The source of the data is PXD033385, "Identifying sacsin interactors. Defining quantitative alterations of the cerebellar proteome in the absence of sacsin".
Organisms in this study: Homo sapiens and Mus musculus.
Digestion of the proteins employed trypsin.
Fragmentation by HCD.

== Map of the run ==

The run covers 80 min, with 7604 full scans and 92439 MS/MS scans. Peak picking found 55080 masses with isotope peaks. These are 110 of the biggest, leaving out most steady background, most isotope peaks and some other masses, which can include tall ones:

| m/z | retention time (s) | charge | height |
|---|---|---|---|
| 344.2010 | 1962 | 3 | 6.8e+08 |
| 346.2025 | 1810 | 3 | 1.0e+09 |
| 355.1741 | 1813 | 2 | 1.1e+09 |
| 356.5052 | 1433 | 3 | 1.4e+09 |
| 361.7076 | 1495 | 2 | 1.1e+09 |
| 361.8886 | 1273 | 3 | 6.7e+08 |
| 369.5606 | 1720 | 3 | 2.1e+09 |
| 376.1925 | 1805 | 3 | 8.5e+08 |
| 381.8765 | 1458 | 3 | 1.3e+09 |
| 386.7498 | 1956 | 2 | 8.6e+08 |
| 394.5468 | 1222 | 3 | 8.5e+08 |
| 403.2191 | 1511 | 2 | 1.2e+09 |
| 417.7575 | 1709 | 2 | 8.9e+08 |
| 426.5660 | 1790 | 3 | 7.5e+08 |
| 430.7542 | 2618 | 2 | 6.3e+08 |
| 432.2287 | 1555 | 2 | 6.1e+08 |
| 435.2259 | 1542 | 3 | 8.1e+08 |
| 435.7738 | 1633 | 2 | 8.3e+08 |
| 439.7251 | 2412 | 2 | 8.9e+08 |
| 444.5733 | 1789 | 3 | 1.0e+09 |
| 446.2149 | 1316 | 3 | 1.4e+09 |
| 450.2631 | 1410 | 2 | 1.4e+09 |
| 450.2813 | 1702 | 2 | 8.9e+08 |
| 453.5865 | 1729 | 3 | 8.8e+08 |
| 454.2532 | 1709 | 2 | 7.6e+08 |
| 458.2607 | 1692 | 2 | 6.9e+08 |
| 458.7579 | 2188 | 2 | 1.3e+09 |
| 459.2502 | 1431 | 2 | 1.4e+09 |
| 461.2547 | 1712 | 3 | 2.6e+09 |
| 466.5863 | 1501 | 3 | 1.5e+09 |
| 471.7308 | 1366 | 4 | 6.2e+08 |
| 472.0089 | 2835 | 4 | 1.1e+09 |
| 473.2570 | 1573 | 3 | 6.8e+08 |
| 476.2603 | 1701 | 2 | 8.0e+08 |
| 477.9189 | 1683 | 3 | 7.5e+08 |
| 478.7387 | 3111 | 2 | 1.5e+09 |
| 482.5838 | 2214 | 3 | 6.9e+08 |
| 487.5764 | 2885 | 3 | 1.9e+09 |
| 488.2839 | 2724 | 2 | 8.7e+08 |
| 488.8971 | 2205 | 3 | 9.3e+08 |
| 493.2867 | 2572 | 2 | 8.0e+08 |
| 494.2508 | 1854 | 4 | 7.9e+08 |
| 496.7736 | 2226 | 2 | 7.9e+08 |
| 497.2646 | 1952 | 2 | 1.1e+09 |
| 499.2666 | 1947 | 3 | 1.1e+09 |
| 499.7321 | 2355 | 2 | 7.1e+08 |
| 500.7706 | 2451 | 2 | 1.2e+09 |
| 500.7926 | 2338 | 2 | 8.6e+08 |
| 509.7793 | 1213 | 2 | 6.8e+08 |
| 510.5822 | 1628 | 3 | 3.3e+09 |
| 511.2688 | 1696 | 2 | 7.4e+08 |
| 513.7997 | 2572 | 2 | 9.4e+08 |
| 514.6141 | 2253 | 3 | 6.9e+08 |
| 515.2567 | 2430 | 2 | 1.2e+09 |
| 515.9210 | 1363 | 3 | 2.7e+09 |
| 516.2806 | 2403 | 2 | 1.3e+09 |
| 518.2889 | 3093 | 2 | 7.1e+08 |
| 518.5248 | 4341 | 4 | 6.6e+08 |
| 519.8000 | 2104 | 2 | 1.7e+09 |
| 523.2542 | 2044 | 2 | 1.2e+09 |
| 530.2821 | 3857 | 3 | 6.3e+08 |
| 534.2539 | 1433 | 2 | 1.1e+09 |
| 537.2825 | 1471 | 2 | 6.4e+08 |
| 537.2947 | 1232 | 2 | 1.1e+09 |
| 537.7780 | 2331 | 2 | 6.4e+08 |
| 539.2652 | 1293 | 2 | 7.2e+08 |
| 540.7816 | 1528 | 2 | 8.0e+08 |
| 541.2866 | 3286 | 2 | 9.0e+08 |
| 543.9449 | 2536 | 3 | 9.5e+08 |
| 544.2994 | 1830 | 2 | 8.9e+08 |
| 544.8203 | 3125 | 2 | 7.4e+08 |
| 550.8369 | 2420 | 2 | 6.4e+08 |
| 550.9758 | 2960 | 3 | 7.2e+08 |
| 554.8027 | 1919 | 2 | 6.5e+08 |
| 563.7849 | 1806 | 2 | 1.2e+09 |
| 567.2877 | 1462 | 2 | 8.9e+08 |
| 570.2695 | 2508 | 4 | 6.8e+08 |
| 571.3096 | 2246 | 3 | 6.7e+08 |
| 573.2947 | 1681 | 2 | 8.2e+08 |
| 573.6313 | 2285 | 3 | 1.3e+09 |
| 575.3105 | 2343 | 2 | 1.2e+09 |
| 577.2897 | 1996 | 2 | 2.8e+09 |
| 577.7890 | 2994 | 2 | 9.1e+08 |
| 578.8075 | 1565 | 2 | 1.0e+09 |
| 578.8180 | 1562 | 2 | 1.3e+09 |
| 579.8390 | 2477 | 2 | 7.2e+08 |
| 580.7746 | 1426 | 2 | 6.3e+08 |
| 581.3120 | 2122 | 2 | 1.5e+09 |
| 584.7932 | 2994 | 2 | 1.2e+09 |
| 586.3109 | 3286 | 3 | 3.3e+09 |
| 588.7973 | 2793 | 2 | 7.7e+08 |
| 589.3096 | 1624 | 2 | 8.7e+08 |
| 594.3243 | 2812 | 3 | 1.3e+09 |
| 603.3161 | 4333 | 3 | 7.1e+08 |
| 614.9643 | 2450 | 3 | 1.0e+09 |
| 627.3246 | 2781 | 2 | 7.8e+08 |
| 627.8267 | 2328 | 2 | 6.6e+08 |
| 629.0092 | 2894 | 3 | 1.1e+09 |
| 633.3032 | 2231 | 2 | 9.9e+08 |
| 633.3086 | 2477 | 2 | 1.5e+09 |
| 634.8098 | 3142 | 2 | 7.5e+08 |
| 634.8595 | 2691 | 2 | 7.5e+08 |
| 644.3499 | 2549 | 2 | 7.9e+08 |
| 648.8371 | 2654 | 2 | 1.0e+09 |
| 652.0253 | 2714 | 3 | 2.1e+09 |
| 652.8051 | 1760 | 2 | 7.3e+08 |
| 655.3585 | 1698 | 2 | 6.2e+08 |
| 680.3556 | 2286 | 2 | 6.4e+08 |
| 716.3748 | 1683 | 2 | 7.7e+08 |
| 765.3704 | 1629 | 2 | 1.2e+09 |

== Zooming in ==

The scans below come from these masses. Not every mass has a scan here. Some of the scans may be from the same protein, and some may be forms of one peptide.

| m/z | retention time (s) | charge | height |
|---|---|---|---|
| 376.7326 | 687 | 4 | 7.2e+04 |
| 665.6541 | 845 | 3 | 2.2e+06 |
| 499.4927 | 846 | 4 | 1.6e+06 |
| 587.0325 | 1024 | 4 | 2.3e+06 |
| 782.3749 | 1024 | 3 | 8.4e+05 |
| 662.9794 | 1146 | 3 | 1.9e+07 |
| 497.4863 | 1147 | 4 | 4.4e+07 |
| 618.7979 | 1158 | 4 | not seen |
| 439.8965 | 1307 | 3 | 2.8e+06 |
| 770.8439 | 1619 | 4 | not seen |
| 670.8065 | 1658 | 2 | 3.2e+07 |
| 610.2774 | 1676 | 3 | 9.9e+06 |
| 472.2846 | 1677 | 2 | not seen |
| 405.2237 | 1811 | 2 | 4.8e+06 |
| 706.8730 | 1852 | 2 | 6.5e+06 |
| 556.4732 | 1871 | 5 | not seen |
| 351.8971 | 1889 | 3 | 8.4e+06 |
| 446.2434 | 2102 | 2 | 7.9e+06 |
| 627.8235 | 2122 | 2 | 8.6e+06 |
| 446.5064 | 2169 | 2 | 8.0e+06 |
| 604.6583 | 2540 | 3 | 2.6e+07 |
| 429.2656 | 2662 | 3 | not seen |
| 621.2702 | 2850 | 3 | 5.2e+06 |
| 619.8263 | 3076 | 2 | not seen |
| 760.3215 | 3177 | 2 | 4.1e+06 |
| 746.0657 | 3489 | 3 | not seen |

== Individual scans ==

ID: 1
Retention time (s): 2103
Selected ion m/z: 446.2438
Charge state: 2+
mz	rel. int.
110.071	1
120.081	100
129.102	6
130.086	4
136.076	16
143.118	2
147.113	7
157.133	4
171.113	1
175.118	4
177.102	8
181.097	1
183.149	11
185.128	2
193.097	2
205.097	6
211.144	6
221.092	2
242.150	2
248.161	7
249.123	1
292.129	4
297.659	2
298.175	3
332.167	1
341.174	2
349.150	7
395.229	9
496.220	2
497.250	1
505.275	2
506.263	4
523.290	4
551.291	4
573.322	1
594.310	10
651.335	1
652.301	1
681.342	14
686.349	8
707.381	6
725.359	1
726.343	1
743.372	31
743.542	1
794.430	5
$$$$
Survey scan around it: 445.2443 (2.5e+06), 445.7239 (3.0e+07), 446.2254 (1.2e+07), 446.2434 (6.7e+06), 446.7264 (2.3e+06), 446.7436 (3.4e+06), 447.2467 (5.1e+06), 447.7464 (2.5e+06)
Explained peaks: 175.118 is y1, 594.310 is y5, 297.659 is y5 2+, 681.342 is y6, 341.174 is y6 2+, 794.430 is y7, 211.144 is b2, 298.175 is b3, 395.229 is b4, 332.167 is y6-H2O 2+, 183.149 is a2, 110.071 is H immonium
Likeliest peptide: PLSPGQHR 98%
Protein: Phosphoribosylformylglycinamidine synthase (Pfas, Q5SUR0)

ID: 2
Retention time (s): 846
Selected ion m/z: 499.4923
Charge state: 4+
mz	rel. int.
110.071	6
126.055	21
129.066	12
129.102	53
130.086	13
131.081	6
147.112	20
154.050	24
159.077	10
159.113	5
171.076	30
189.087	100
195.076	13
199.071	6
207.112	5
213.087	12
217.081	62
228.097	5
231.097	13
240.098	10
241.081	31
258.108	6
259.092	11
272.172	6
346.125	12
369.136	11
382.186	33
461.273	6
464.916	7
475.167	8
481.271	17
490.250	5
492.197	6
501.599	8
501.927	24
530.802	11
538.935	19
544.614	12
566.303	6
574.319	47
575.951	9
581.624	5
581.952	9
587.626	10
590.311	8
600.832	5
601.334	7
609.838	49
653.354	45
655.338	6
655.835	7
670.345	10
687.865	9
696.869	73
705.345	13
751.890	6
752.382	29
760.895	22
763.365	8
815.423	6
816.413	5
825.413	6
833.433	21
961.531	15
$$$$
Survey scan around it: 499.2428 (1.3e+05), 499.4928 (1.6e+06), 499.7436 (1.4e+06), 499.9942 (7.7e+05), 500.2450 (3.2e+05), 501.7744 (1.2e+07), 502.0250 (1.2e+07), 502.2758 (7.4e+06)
Explained peaks: 147.112 is y1, 461.273 is y4, 590.311 is y5, 705.345 is y6, 833.433 is y7, 961.531 is y8, 481.271 is y8 2+, 530.802 is y9 2+, 574.319 is y10 2+, 609.838 is y11 2+, 653.354 is y12 2+, 696.869 is y13 2+, 464.916 is y13 3+, 760.895 is y14 2+, 825.413 is y15 2+, 217.081 is b2, 346.125 is b3, 475.167 is b4, 129.102 is y1-H2O, 130.086 is y1-NH3, 815.423 is y7-H2O, 816.413 is y7-NH3, 600.832 is y11-H2O 2+, 687.865 is y13-H2O 2+, 751.890 is y14-H2O 2+, 752.382 is y14-NH3 2+, 199.071 is b2-H2O, 189.087 is a2, 131.081 is internal SA-CO, 159.077 is internal SA, 213.087 is internal ET-H2O, 231.097 is internal ET, 240.098 is internal EQ-H2O, 241.081 is internal EE-H2O, 258.108 is internal EQ, 259.092 is internal EE, 601.334 is y11-H2O 2+ iso1
Likeliest peptide: SEEEQSSASVKKDETNVK 99%
Protein: Heterogeneous nuclear ribonucleoproteins C1/C2 (Hnrnpc, Q9Z204)

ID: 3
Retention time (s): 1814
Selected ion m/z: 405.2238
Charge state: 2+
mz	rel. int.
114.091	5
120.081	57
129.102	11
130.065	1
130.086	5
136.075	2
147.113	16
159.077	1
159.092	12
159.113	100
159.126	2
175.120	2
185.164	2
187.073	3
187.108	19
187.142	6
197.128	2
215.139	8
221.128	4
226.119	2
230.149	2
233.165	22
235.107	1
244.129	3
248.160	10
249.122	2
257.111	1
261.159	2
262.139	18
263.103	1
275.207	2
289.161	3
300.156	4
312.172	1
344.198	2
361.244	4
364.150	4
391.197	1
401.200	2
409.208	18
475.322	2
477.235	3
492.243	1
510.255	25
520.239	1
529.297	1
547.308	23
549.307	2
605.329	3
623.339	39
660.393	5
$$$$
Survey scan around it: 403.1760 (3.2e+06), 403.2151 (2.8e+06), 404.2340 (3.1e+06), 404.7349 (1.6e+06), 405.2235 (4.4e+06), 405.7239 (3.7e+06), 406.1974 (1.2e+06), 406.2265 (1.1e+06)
Explained peaks: 147.113 is y1, 262.139 is y2, 409.208 is y3, 510.255 is y4, 623.339 is y5, 312.172 is y5 2+, 187.108 is b2, 129.102 is y1-H2O, 130.086 is y1-NH3, 244.129 is y2-H2O, 391.197 is y3-H2O, 492.243 is y4-H2O, 605.329 is y5-H2O, 159.113 is a2, 187.142 is internal IT-CO, 197.128 is internal IT-H2O, 215.139 is internal IT, 221.128 is internal TF-CO, 235.107 is internal FD-CO, 249.122 is internal TF, 263.103 is internal FD, 364.150 is internal TFD, 477.235 is internal ITFD, 120.081 is F immonium
Likeliest peptide: SVITFDK 99%
Protein: Sortilin-related receptor (Sorl1, O88307)

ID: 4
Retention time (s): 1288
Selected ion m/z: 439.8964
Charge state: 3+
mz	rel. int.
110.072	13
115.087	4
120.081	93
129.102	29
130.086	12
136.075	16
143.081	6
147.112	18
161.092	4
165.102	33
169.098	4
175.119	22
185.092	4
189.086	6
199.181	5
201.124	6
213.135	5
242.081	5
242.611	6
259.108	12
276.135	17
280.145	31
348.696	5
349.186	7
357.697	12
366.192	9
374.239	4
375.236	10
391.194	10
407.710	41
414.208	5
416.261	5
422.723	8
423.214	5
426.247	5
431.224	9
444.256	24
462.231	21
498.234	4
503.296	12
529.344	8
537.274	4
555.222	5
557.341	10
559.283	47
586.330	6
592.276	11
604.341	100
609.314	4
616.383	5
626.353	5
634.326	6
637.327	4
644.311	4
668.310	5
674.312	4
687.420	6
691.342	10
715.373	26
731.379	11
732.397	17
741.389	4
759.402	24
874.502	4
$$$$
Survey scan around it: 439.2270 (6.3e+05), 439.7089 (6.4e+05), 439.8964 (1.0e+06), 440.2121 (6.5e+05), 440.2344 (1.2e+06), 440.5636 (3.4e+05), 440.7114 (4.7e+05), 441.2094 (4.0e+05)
Explained peaks: 175.119 is y1, 391.194 is y3, 462.231 is y4, 559.283 is y5, 280.145 is y5 2+, 674.312 is y6, 444.256 is b4, 557.341 is b5, 759.402 is b7, 426.247 is b4-H2O, 741.389 is b7-H2O, 416.261 is a4, 529.344 is a5
Likeliest peptide: RLSSLSDPASER 99%
Protein: Sorbin and SH3 domain containing 1 (Sorbs1, A0A5F8MPJ2)

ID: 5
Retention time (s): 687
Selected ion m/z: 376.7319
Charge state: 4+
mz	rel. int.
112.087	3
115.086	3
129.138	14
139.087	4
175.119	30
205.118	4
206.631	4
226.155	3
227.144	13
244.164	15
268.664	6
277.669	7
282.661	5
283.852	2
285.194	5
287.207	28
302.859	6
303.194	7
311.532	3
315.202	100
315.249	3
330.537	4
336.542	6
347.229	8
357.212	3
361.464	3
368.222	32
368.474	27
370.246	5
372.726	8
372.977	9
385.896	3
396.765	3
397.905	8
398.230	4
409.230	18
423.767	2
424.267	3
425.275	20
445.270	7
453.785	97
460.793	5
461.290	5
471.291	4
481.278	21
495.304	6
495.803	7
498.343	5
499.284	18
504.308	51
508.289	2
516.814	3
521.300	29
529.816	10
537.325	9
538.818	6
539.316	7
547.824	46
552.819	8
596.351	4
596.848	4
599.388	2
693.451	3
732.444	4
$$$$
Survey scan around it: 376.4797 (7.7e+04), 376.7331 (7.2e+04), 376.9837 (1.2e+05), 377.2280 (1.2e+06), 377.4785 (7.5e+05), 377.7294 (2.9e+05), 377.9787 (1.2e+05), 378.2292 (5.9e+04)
Explained peaks: no assignments
Likeliest peptide: unassigned

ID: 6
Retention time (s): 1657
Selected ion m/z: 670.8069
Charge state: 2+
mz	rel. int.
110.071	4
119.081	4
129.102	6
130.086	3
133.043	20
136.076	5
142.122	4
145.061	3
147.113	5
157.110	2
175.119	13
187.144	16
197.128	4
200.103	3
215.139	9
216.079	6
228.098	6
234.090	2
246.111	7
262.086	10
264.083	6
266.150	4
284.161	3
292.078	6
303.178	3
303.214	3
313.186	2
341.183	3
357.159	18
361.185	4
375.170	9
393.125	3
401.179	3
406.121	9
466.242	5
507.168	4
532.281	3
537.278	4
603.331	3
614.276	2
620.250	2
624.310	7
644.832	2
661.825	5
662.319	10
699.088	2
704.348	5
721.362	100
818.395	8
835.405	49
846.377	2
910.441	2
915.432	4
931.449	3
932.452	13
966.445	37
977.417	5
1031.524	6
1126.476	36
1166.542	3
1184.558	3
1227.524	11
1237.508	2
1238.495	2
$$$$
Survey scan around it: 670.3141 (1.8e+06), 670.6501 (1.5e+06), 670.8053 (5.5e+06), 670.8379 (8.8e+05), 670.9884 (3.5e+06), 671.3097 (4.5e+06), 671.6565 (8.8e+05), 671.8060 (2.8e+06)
Explained peaks: 175.119 is y1, 303.178 is y2, 466.242 is y3, 537.278 is y4, 624.310 is y5, 721.362 is y6, 361.185 is y6 2+, 835.405 is y7, 966.445 is y8, 1126.476 is y9, 1227.524 is y10, 215.139 is b2, 375.170 is b3, 620.250 is b5, 157.110 is y1-H2O, 197.128 is b2-H2O, 357.159 is b3-H2O, 187.144 is a2, 234.090 is internal TC(cam)-CO, 262.086 is internal TC(cam), 264.083 is internal C(cam)M-CO, 292.078 is internal C(cam)M, 393.125 is internal TC(cam)M, 406.121 is internal C(cam)MN, 507.168 is internal TC(cam)MN, 133.043 is C(cam) immonium, 136.076 is Y immonium
Likeliest peptide: ITC(cam)MNPSAYQR 99%
Protein: Versican core protein (Vcan, Q62059)

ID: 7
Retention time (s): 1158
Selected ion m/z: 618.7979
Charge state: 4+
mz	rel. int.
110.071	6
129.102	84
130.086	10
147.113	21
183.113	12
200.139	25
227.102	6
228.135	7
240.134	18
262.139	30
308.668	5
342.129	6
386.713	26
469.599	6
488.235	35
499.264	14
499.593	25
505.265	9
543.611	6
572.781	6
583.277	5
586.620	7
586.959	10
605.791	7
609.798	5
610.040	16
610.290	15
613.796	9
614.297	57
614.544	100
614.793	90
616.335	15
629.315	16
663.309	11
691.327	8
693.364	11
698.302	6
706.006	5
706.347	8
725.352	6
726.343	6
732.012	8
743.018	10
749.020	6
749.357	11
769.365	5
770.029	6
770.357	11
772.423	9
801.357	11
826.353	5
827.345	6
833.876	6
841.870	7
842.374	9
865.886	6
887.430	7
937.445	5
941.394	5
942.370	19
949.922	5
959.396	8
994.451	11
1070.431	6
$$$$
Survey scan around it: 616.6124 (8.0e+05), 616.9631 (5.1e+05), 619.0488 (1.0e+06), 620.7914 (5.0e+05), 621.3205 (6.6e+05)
Explained peaks: 147.113 is y1, 262.139 is y2, 488.235 is y4, 616.335 is y5, 308.668 is y5 2+, 772.423 is y7, 386.713 is y7 2+, 887.430 is y8, 572.781 is y10 2+, 629.315 is y11 2+, 693.364 is y12 2+, 505.265 is y13 3+, 543.611 is y14 3+, 586.620 is y15 3+, 994.451 is y17 2+, 663.309 is y17 3+, 706.006 is y18 3+, 749.020 is y19 3+, 228.135 is b2, 959.396 is b8, 129.102 is y1-H2O, 130.086 is y1-NH3, 583.277 is b5-NH3, 698.302 is b6-NH3, 826.353 is b7-H2O, 827.345 is b7-NH3, 941.394 is b8-H2O, 942.370 is b8-NH3, 1070.431 is b9-NH3, 841.870 is b14-H2O 2+, 842.374 is b14-NH3 2+, 200.139 is a2, 614.297 is precursor-H2O 4+, 614.544 is precursor-NH3 4+, 227.102 is internal PE, 342.129 is internal PED, 586.959 is y15 3+ iso1, 614.793 is precursor-NH3 4+ iso1, 706.347 is y18 3+ iso1, 749.357 is y19 3+ iso1
Likeliest peptide: QVEKN(deam)DEDQKIEQDGVKPEDK 95%
Protein: Neuromodulin (Gap43, P06837)

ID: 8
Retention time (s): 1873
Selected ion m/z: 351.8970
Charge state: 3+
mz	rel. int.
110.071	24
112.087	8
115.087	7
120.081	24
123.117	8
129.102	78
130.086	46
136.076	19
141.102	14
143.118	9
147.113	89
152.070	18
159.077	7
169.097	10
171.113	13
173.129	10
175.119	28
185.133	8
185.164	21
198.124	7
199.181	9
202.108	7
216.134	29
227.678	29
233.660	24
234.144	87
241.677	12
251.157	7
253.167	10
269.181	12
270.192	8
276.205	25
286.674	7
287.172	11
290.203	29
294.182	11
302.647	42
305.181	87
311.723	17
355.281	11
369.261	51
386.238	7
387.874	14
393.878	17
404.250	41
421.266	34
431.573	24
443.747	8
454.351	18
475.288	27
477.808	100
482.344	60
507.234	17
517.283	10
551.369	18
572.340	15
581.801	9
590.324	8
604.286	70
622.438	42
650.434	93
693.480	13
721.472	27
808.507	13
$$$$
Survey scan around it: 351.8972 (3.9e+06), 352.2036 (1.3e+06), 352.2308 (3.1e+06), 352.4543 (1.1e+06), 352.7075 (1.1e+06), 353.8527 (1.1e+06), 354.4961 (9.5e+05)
Explained peaks: 147.113 is y1, 234.144 is y2, 305.181 is y3, 404.250 is y4, 475.288 is y5, 572.340 is y6, 286.674 is y6 2+, 421.266 is y8 2+, 477.808 is y9 2+, 369.261 is b3, 185.133 is b3 2+, 482.344 is b4, 241.677 is b4 2+, 290.203 is b5 2+, 650.434 is b6, 129.102 is y1-H2O, 130.086 is y1-NH3, 216.134 is y2-H2O, 287.172 is y3-H2O, 386.238 is y4-H2O, 185.164 is a2, 454.351 is a4, 622.438 is a6, 141.102 is internal PA-CO, 143.118 is internal AV-CO, 159.077 is internal AS, 169.097 is internal PA, 171.113 is internal AV, 270.192 is internal LR, 112.087 is R-NH3 immonium
Likeliest peptide: VLRLPAVASK 99%
Protein: Phosphoribosylformylglycinamidine synthase (Pfas, Q5SUR0)

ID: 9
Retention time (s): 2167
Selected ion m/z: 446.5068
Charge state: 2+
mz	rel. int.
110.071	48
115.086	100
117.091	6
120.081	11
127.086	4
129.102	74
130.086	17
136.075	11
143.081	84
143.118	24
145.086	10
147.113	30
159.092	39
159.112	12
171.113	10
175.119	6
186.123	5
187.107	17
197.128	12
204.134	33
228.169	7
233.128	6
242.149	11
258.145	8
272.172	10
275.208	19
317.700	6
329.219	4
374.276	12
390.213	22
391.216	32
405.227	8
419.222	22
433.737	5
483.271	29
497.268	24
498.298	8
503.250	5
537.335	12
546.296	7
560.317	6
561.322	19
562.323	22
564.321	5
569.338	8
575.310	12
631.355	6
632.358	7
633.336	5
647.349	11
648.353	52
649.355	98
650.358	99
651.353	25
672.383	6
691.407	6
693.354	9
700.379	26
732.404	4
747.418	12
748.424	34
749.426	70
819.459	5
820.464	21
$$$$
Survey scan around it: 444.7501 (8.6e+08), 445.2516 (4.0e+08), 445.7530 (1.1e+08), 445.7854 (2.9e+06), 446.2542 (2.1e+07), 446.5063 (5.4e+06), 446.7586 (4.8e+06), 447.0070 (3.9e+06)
Explained peaks: no assignments
Likeliest peptide: none found

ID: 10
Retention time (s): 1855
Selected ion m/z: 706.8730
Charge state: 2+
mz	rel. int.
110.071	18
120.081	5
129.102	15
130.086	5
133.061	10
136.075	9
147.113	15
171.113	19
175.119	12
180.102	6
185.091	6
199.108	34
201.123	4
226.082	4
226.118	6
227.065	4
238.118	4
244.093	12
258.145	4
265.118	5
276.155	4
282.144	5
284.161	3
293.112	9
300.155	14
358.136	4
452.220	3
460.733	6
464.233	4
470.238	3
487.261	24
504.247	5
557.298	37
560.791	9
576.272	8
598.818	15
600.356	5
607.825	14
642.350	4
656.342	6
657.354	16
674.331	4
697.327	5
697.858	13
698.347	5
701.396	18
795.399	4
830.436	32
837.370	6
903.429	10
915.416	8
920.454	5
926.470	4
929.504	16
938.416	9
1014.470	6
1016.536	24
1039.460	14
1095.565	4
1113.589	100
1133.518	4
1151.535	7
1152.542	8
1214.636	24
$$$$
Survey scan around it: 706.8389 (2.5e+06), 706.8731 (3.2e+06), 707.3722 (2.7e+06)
Explained peaks: 175.119 is y1, 487.261 is y4, 701.396 is y6, 830.436 is y7, 929.504 is y8, 1016.536 is y9, 1113.589 is y10, 557.298 is y10 2+, 1214.636 is y11, 607.825 is y11 2+, 656.342 is y12 2+, 199.108 is b2, 300.155 is b3, 470.238 is y4-NH3, 598.818 is y11-H2O 2+, 282.144 is b3-H2O, 171.113 is a2, 185.091 is internal PS, 226.118 is internal PQ, 284.161 is internal PSV
Likeliest peptide: TPTPSVETLPQSR 99%
Protein: Calmodulin-regulated spectrin-associated protein 1 (Camsap1, A2AHC3)

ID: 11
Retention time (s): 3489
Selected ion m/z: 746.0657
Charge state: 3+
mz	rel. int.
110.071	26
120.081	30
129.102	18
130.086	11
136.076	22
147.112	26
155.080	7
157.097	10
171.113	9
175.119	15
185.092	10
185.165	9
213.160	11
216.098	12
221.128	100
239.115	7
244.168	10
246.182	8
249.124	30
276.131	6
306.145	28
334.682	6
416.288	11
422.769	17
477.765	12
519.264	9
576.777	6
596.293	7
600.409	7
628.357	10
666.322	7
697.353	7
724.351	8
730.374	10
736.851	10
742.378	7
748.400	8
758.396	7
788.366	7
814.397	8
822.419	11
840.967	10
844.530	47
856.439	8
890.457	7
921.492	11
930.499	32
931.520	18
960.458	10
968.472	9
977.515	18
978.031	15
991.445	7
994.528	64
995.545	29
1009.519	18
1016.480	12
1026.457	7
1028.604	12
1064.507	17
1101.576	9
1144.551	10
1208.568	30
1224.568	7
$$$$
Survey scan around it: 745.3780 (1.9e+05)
Explained peaks: 147.112 is y1, 246.182 is y2, 416.288 is y4, 600.409 is y6, 844.530 is y8, 422.769 is y8 2+, 1028.604 is y10, 930.499 is y18 2+, 994.528 is y20 2+, 249.124 is b2, 306.145 is b3, 890.457 is b8, 1064.507 is b10, 1208.568 is b12, 129.102 is y1-H2O, 130.086 is y1-NH3, 921.492 is y18-H2O 2+, 960.458 is b9-NH3, 736.851 is b15-NH3 2+, 221.128 is a2, 155.080 is internal GP, 157.097 is internal PS-CO, 171.113 is internal AV, 185.092 is internal PS, 120.081 is F immonium, 136.076 is Y immonium
Likeliest peptide: TFGAPRPYSSSGPSPFALAVVK 99%
Protein: Cordon-bleu protein-like 1 (Cobll1, Q3UMF0)

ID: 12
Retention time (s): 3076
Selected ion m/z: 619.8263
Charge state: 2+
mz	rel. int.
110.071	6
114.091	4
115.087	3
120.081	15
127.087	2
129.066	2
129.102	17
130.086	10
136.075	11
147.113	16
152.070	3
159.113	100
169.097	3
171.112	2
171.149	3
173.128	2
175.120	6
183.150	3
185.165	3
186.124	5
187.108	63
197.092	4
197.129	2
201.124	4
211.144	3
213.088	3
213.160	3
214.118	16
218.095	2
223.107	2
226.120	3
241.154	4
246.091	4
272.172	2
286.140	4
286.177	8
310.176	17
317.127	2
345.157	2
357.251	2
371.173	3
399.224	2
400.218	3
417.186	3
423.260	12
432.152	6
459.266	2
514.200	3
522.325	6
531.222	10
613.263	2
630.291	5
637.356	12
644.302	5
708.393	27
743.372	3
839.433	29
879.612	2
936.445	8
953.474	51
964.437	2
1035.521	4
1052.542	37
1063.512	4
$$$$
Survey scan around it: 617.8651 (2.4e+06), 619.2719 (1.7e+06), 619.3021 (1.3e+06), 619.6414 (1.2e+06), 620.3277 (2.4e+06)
Explained peaks: 147.113 is y1, 310.176 is y2, 423.260 is y3, 522.325 is y4, 637.356 is y5, 708.393 is y6, 839.433 is y7, 953.474 is y8, 1052.542 is y9, 187.108 is b2, 286.177 is b3, 400.218 is b4, 129.102 is y1-H2O, 130.086 is y1-NH3, 936.445 is y8-NH3, 1035.521 is y9-NH3, 169.097 is b2-H2O, 159.113 is a2, 185.165 is internal VI-CO, 186.124 is internal VN-CO, 213.160 is internal VI, 214.118 is internal VN, 218.095 is internal NM-CO, 246.091 is internal NM, 286.140 is internal ADV, 317.127 is internal NMA, 345.157 is internal VNM, 399.224 is internal ADVI, 432.152 is internal NMAD, 136.075 is Y immonium
Likeliest peptide: SVVNMADVIYK 99%
Protein: Disintegrin and metalloproteinase domain-containing protein 22 (Adam22, Q9R1V6)

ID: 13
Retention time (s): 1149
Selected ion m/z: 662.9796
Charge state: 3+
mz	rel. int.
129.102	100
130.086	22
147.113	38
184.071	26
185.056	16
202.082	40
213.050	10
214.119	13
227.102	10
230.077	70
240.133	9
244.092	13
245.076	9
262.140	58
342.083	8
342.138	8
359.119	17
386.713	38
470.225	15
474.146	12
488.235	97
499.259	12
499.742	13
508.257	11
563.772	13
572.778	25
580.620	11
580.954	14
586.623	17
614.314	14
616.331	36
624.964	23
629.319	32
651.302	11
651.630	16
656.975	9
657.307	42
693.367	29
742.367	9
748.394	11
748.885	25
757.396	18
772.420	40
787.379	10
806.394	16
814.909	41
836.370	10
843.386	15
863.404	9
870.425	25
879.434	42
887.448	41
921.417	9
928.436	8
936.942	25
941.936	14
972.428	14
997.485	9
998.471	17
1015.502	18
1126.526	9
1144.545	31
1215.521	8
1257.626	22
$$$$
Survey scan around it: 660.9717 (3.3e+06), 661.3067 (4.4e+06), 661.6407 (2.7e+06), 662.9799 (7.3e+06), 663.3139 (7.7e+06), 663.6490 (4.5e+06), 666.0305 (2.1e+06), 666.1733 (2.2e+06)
Compared with scan 7, the neutral mass is about 485.25 Da lighter. The peaks in common include that scan's y5, y7, y7 2+, y8, y10 2+, y11 2+, y12 2+ and y15 3+. Moved by the same mass: that scan's b8 to 474.146 (b4 here).
Explained peaks: 147.113 is y1, 262.140 is y2, 488.235 is y4, 616.331 is y5, 772.420 is y7, 386.713 is y7 2+, 887.448 is y8, 1015.502 is y9, 508.257 is y9 2+, 1144.545 is y10, 572.778 is y10 2+, 1257.626 is y11, 629.319 is y11 2+, 693.367 is y12 2+, 757.396 is y13 2+, 814.909 is y14 2+, 879.434 is y15 2+, 586.623 is y15 3+, 936.942 is y16 2+, 624.964 is y16 3+, 230.077 is b2, 359.119 is b3, 474.146 is b4, 843.386 is b7, 972.428 is b8, 1215.521 is b10, 863.404 is b15 2+, 129.102 is y1-H2O, 130.086 is y1-NH3, 470.225 is y4-H2O, 870.425 is y8-NH3, 997.485 is y9-H2O, 998.471 is y9-NH3, 499.742 is y9-NH3 2+, 1126.526 is y10-H2O, 563.772 is y10-H2O 2+, 748.394 is y13-H2O 2+, 748.885 is y13-NH3 2+, 806.394 is y14-NH3 2+, 928.436 is y16-NH3 2+, 213.050 is b2-NH3, 202.082 is a2, 656.975 is precursor-H2O 3+, 657.307 is precursor-NH3 3+, 227.102 is internal PE, 244.092 is internal DQ, 245.076 is internal DE
Likeliest peptide: NDEDQKIEQDGVKPEDK 99%
Protein: Neuromodulin (Gap43, P06837)

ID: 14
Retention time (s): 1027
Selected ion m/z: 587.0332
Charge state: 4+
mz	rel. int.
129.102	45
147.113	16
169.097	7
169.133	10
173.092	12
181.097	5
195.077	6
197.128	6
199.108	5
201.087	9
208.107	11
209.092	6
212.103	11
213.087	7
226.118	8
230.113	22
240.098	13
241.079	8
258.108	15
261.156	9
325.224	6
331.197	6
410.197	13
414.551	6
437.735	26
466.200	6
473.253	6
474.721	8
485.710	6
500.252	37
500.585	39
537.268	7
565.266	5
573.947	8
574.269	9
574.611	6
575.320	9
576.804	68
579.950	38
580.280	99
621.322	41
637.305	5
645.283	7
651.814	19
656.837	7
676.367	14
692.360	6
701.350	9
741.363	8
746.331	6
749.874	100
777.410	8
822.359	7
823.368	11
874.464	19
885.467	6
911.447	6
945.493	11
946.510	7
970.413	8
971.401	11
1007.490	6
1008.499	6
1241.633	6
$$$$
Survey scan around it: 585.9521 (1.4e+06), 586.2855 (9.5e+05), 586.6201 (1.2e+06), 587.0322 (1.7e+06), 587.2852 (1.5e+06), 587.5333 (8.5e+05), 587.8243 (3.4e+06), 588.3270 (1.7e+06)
Explained peaks: 147.113 is y1, 331.197 is y3, 885.467 is y8, 1241.633 is y12, 621.322 is y12 2+, 414.551 is y12 3+, 656.837 is y13 2+, 692.360 is y14 2+, 749.874 is y15 2+, 500.252 is y15 3+, 645.283 is b7, 746.331 is b8, 129.102 is y1-H2O, 741.363 is y15-NH3 2+, 258.108 is internal DAA, 500.585 is y15 3+ iso1
Likeliest peptide: KEGDGSATTDAAPATSPKAEEPSK 90%
Protein: Neuromodulin (Gap43, P06837)

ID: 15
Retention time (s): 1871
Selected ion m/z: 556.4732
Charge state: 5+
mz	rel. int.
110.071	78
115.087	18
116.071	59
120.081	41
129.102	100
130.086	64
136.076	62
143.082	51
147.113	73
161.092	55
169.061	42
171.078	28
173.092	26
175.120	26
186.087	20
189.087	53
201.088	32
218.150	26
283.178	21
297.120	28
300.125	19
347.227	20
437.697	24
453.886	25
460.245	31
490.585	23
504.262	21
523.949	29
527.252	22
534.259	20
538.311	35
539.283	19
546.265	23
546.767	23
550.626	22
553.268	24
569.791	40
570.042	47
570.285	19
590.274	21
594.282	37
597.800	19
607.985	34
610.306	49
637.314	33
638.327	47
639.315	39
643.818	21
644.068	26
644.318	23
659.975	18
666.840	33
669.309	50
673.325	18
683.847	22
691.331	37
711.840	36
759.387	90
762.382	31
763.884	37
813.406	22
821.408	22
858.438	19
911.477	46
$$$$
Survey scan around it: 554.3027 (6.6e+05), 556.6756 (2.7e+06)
Explained peaks: 147.113 is y1, 347.227 is y3, 460.245 is y8 2+, 610.306 is y11 2+, 666.840 is y12 2+, 490.585 is y13 3+, 763.884 is y14 2+, 813.406 is y15 2+, 911.477 is y17 2+, 607.985 is y17 3+, 759.387 is y21 3+, 189.087 is b2, 129.102 is y1-H2O, 130.086 is y1-NH3, 171.078 is b2-H2O, 161.092 is a2, 110.071 is H immonium, 136.076 is Y immonium
Likeliest peptide: STEGQGPYHPVVGHIGNEDRVSDSIK 90%
Protein: Cordon-bleu protein-like 1 (Cobll1, Q3UMF0)

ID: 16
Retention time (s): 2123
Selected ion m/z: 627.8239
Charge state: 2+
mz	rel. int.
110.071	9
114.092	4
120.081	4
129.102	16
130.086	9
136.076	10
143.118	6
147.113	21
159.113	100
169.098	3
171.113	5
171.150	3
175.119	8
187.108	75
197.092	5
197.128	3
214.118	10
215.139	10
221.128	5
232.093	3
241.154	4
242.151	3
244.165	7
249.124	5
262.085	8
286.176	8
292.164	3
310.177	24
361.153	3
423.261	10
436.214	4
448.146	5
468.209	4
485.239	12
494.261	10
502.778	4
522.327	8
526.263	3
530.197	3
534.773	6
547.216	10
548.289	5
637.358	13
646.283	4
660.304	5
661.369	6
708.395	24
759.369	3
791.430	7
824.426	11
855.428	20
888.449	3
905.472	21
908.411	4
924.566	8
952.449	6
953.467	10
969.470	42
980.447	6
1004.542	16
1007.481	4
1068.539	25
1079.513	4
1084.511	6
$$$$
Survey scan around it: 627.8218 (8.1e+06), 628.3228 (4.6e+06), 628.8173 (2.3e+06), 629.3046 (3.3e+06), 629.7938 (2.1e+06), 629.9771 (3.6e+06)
Against scan 12, this peptide measures about 16.00 Da heavier. Recurring here: scan 12's b2, b3, y1, y2, y3, y4, y5 and y6. Shifted by that mass: scan 12's y7 to 855.428, y8 to 969.470, y9 to 1068.539.
Explained peaks: 147.113 is y1, 310.177 is y2, 423.261 is y3, 522.327 is y4, 637.358 is y5, 708.395 is y6, 855.428 is y7, 969.470 is y8, 485.239 is y8 2+, 1068.539 is y9, 534.773 is y9 2+, 187.108 is b2, 286.176 is b3, 129.102 is y1-H2O, 130.086 is y1-NH3, 292.164 is y2-H2O, 791.430 is y7-CH4SO, 905.472 is y8-CH4SO, 952.449 is y8-NH3, 1004.542 is y9-CH4SO, 502.778 is y9-CH4SO 2+, 526.263 is y9-NH3 2+, 169.098 is b2-H2O, 159.113 is a2, 214.118 is internal VN, 262.085 is internal NM(ox), 361.153 is internal VNM(ox), 136.076 is Y immonium
Likeliest peptide: SVVNM(ox)ADVIYK 99%
Protein: Disintegrin and metalloproteinase domain-containing protein 22 (Adam22, Q9R1V6)

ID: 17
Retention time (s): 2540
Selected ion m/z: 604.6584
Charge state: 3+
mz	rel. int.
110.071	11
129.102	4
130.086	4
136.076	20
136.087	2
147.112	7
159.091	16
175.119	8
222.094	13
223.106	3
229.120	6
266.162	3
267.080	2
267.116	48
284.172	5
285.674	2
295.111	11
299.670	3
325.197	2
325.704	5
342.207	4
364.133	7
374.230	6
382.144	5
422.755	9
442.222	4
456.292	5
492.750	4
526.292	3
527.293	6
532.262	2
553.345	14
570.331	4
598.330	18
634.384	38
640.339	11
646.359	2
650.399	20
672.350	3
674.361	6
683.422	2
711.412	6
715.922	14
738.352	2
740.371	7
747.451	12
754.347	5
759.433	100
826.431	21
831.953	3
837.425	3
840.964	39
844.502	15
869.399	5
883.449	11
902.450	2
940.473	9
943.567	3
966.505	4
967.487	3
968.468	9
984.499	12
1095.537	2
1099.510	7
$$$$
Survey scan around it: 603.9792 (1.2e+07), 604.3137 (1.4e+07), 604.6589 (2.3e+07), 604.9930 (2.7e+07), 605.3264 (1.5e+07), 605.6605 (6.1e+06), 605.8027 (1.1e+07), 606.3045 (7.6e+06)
Explained peaks: 175.119 is y1, 456.292 is y4, 553.345 is y5, 650.399 is y6, 325.704 is y6 2+, 747.451 is y7, 374.230 is y7 2+, 844.502 is y8, 422.755 is y8 2+, 943.567 is y9, 634.384 is y12 2+, 715.922 is y13 2+, 759.433 is y14 2+, 840.964 is y15 2+, 295.111 is b2, 382.144 is b3, 869.399 is b7, 968.468 is b8, 831.953 is y15-H2O 2+, 364.133 is b3-H2O, 267.116 is a2, 940.473 is a8, 325.197 is internal PAR, 136.076 is Y immonium
Likeliest peptide: MYSYPARVPPPPPIAR 99%
Protein: Heterogeneous nuclear ribonucleoproteins C1/C2 (Hnrnpc, Q9Z204)

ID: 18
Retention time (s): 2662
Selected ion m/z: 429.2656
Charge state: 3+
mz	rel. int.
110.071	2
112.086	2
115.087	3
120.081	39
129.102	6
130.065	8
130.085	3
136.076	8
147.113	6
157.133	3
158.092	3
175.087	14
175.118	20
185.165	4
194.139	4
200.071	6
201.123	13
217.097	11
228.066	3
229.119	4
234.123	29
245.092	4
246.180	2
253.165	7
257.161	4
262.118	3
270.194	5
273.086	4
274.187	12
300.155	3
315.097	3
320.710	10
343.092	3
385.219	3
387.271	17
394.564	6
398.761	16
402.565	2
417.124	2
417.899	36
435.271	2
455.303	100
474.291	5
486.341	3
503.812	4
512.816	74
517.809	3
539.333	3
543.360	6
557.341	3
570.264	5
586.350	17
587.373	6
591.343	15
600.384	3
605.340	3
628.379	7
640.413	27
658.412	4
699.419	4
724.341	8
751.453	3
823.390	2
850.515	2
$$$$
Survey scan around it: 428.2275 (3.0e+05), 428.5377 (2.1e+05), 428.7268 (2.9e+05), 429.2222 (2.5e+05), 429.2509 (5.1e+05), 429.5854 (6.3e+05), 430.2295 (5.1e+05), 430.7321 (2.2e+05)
Explained peaks: 147.113 is y1, 246.180 is y2, 474.291 is y4, 587.373 is y5, 658.412 is y6, 270.194 is b2, 557.341 is b5, 628.379 is b6, 699.419 is b7, 129.102 is y1-H2O, 130.085 is y1-NH3, 640.413 is y6-H2O, 320.710 is y6-H2O 2+, 253.165 is b2-NH3, 539.333 is b5-H2O, 600.384 is a6, 112.086 is R-NH3 immonium
Likeliest peptide: IRVTSAALDLVK 90%
Protein: Phospholipid transfer protein (Pltp, P55065)

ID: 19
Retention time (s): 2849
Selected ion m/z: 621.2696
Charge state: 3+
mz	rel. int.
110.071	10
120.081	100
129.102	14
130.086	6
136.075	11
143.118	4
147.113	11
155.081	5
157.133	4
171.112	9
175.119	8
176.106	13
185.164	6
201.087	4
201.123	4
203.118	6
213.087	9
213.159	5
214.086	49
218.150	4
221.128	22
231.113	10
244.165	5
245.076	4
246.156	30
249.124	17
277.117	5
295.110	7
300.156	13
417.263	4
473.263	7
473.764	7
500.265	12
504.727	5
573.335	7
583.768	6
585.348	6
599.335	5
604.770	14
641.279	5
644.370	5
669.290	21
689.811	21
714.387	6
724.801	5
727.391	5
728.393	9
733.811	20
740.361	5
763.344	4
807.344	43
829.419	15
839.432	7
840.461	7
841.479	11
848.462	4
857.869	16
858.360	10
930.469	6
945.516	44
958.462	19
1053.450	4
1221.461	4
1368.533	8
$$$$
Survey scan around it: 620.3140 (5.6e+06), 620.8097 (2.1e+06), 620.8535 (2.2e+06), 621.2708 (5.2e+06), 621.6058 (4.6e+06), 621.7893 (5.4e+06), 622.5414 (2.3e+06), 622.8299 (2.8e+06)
Explained peaks: 175.119 is y1, 246.156 is y2, 504.727 is y9 2+, 604.770 is y11 2+, 669.290 is y12 2+, 733.811 is y13 2+, 807.344 is y14 2+, 857.869 is y15 2+, 249.124 is b2, 724.801 is y13-H2O 2+, 231.113 is b2-H2O, 221.128 is a2, 201.087 is internal EA, 277.117 is internal FE, 120.081 is F immonium
Likeliest peptide: FTFEEAEAECTSRDAR 99%
Protein: Versican core protein (Vcan, Q62059)

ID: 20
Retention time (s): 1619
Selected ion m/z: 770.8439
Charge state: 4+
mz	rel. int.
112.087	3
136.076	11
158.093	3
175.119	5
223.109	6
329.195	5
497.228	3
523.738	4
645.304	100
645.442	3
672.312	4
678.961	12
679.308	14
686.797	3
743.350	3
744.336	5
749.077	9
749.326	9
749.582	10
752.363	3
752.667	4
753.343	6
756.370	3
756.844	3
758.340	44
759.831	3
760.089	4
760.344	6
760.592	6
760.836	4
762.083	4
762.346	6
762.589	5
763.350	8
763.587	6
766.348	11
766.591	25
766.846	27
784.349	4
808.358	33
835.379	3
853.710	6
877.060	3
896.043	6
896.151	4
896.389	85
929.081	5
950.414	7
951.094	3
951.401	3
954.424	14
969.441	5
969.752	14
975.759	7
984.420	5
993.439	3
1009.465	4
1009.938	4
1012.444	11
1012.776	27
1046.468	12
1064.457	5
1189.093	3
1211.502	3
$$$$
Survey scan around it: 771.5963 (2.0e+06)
Explained peaks: 175.119 is y1, 672.312 is y6, 835.379 is y7, 1046.468 is y10, 523.738 is y10 2+, 645.304 is y12 2+, 784.349 is y14 2+, 758.340 is y21 3+, 853.710 is y25 3+, 808.358 is b8, 993.439 is b10, 497.228 is b10 2+, 896.389 is b17 2+, 877.060 is b25 3+, 950.414 is b27 3+, 158.093 is y1-NH3, 954.424 is y18-NH3 2+, 1064.457 is y20-NH3 2+, 223.109 is a2, 766.348 is precursor-H2O 4+, 766.591 is precursor-NH3 4+, 329.195 is internal SR(me2)G, 112.087 is R-NH3 immonium, 136.076 is Y immonium, 766.846 is precursor-NH3 4+ iso1
Likeliest peptide: SYSR(me2)GGGDQGYGSGRYDSRPGGYGYGYGR 35%
Protein: RNA-binding protein 3 (Rbm3, O89086), if the peptide is right

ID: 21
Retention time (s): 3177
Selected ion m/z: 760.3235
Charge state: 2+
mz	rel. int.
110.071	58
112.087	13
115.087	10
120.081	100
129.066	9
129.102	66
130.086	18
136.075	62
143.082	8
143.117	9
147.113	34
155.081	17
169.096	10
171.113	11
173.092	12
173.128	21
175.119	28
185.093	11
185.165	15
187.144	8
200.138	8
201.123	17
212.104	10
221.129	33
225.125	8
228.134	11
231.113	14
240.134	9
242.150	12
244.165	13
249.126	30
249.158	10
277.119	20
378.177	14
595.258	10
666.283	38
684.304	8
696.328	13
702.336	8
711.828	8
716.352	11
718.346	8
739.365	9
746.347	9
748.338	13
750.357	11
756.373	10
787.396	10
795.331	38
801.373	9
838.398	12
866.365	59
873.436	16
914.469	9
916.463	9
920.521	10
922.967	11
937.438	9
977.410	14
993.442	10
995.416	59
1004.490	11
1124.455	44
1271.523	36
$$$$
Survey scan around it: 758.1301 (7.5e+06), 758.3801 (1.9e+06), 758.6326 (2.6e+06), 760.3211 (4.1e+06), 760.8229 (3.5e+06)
Explained peaks: 175.119 is y1, 595.258 is y5, 666.283 is y6, 795.331 is y7, 866.365 is y8, 995.416 is y9, 1124.455 is y10, 1271.523 is y11, 249.126 is b2, 977.410 is y9-H2O, 231.113 is b2-H2O, 378.177 is b3-H2O, 221.129 is a2, 277.119 is internal FE, 112.087 is R-NH3 immonium, 120.081 is F immonium
Likeliest peptide: FTFEEAEAECTSR 99%
Protein: Versican core protein (Vcan, Q62059)

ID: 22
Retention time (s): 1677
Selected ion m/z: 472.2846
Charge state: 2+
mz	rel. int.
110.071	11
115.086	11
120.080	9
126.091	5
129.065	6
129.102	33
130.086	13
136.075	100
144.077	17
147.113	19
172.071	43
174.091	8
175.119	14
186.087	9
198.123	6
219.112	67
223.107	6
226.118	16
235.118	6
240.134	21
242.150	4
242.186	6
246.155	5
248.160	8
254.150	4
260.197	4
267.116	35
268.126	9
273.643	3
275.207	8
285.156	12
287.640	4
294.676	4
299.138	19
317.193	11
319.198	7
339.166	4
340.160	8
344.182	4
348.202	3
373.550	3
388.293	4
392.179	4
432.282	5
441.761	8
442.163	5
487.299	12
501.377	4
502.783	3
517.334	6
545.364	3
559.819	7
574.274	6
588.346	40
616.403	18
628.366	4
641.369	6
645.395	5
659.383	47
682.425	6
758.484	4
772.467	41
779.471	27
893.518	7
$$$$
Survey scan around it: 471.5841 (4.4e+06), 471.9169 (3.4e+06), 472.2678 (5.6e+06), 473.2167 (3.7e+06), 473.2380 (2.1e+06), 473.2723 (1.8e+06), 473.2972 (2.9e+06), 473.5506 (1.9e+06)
Explained peaks: no assignments
Likeliest peptide: unidentified
Several fragments fit a peptide of similar m/z: YMPQNPHIIATK [z=3] - 147.113 is y1, 248.160 is y2, 319.198 is y3, 432.282 is y4, 545.364 is y5, 682.425 is y6, 893.518 is y8

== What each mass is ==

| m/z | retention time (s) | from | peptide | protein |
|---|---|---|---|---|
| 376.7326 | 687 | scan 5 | not assigned | - |
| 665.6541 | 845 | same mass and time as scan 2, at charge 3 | SEEEQSSASVKKDETNVK | Hnrnpc |
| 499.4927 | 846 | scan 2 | SEEEQSSASVKKDETNVK | Hnrnpc |
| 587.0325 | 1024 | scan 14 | KEGDGSATTDAAPATSPKAEEPSK | Gap43 |
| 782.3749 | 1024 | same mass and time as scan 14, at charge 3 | KEGDGSATTDAAPATSPKAEEPSK | Gap43 |
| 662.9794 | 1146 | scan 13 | NDEDQKIEQDGVKPEDK | Gap43 |
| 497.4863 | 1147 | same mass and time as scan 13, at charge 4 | NDEDQKIEQDGVKPEDK | Gap43 |
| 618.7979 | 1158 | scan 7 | QVEKN(deam)DEDQKIEQDGVKPEDK | Gap43 |
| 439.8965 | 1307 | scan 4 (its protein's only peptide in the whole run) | RLSSLSDPASER | Sorbs1 (rests on one peptide) |
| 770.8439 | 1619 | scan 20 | SYSR(me2)GGGDQGYGSGRYDSRPGGYGYGYGR (only a guess) | Rbm3, if the peptide is right |
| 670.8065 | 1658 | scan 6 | ITC(cam)MNPSAYQR | Vcan |
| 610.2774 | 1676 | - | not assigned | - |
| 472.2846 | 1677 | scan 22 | not assigned | - |
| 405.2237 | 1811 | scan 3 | SVITFDK | Sorl1 |
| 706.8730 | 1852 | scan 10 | TPTPSVETLPQSR | Camsap1 |
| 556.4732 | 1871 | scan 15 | STEGQGPYHPVVGHIGNEDRVSDSIK | Cobll1 |
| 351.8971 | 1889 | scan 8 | VLRLPAVASK | Pfas |
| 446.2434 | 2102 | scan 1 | PLSPGQHR | Pfas |
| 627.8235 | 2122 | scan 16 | SVVNM(ox)ADVIYK | Adam22 |
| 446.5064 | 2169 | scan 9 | not assigned | - |
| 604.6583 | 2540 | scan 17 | MYSYPARVPPPPPIAR | Hnrnpc |
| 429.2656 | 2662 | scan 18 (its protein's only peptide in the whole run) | IRVTSAALDLVK | Pltp (rests on one peptide) |
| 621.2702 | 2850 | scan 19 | FTFEEAEAECTSRDAR | Vcan |
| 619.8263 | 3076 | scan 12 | SVVNMADVIYK | Adam22 |
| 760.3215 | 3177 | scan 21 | FTFEEAEAECTSR | Vcan |
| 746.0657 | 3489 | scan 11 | TFGAPRPYSSSGPSPFALAVVK | Cobll1 |

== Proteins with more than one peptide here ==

- Scans 1 and 8: 2 peptides of Phosphoribosylformylglycinamidine synthase (Pfas, Q5SUR0). These scans cover residues 667-676 and 854-861 of its 1337 residues.
- Scans 2 and 17: 2 peptides of Heterogeneous nuclear ribonucleoproteins C1/C2 (Hnrnpc, Q9Z204). These scans cover residues 136-151 and 241-258 of its 313 residues.
- Scans 6, 19 and 21: 3 peptides of Versican core protein (Vcan, Q62059). These scans cover residues 261-276 and 3312-3322 of its 3357 residues.
- Scans 7, 13 and 14: 3 peptides of Neuromodulin (Gap43, P06837). These scans cover residues 10-30 and 81-104 of its 227 residues.
- Scans 11 and 15: 2 peptides of Cordon-bleu protein-like 1 (Cobll1, Q3UMF0). These scans cover residues 563-588 and 1118-1139 of its 1273 residues.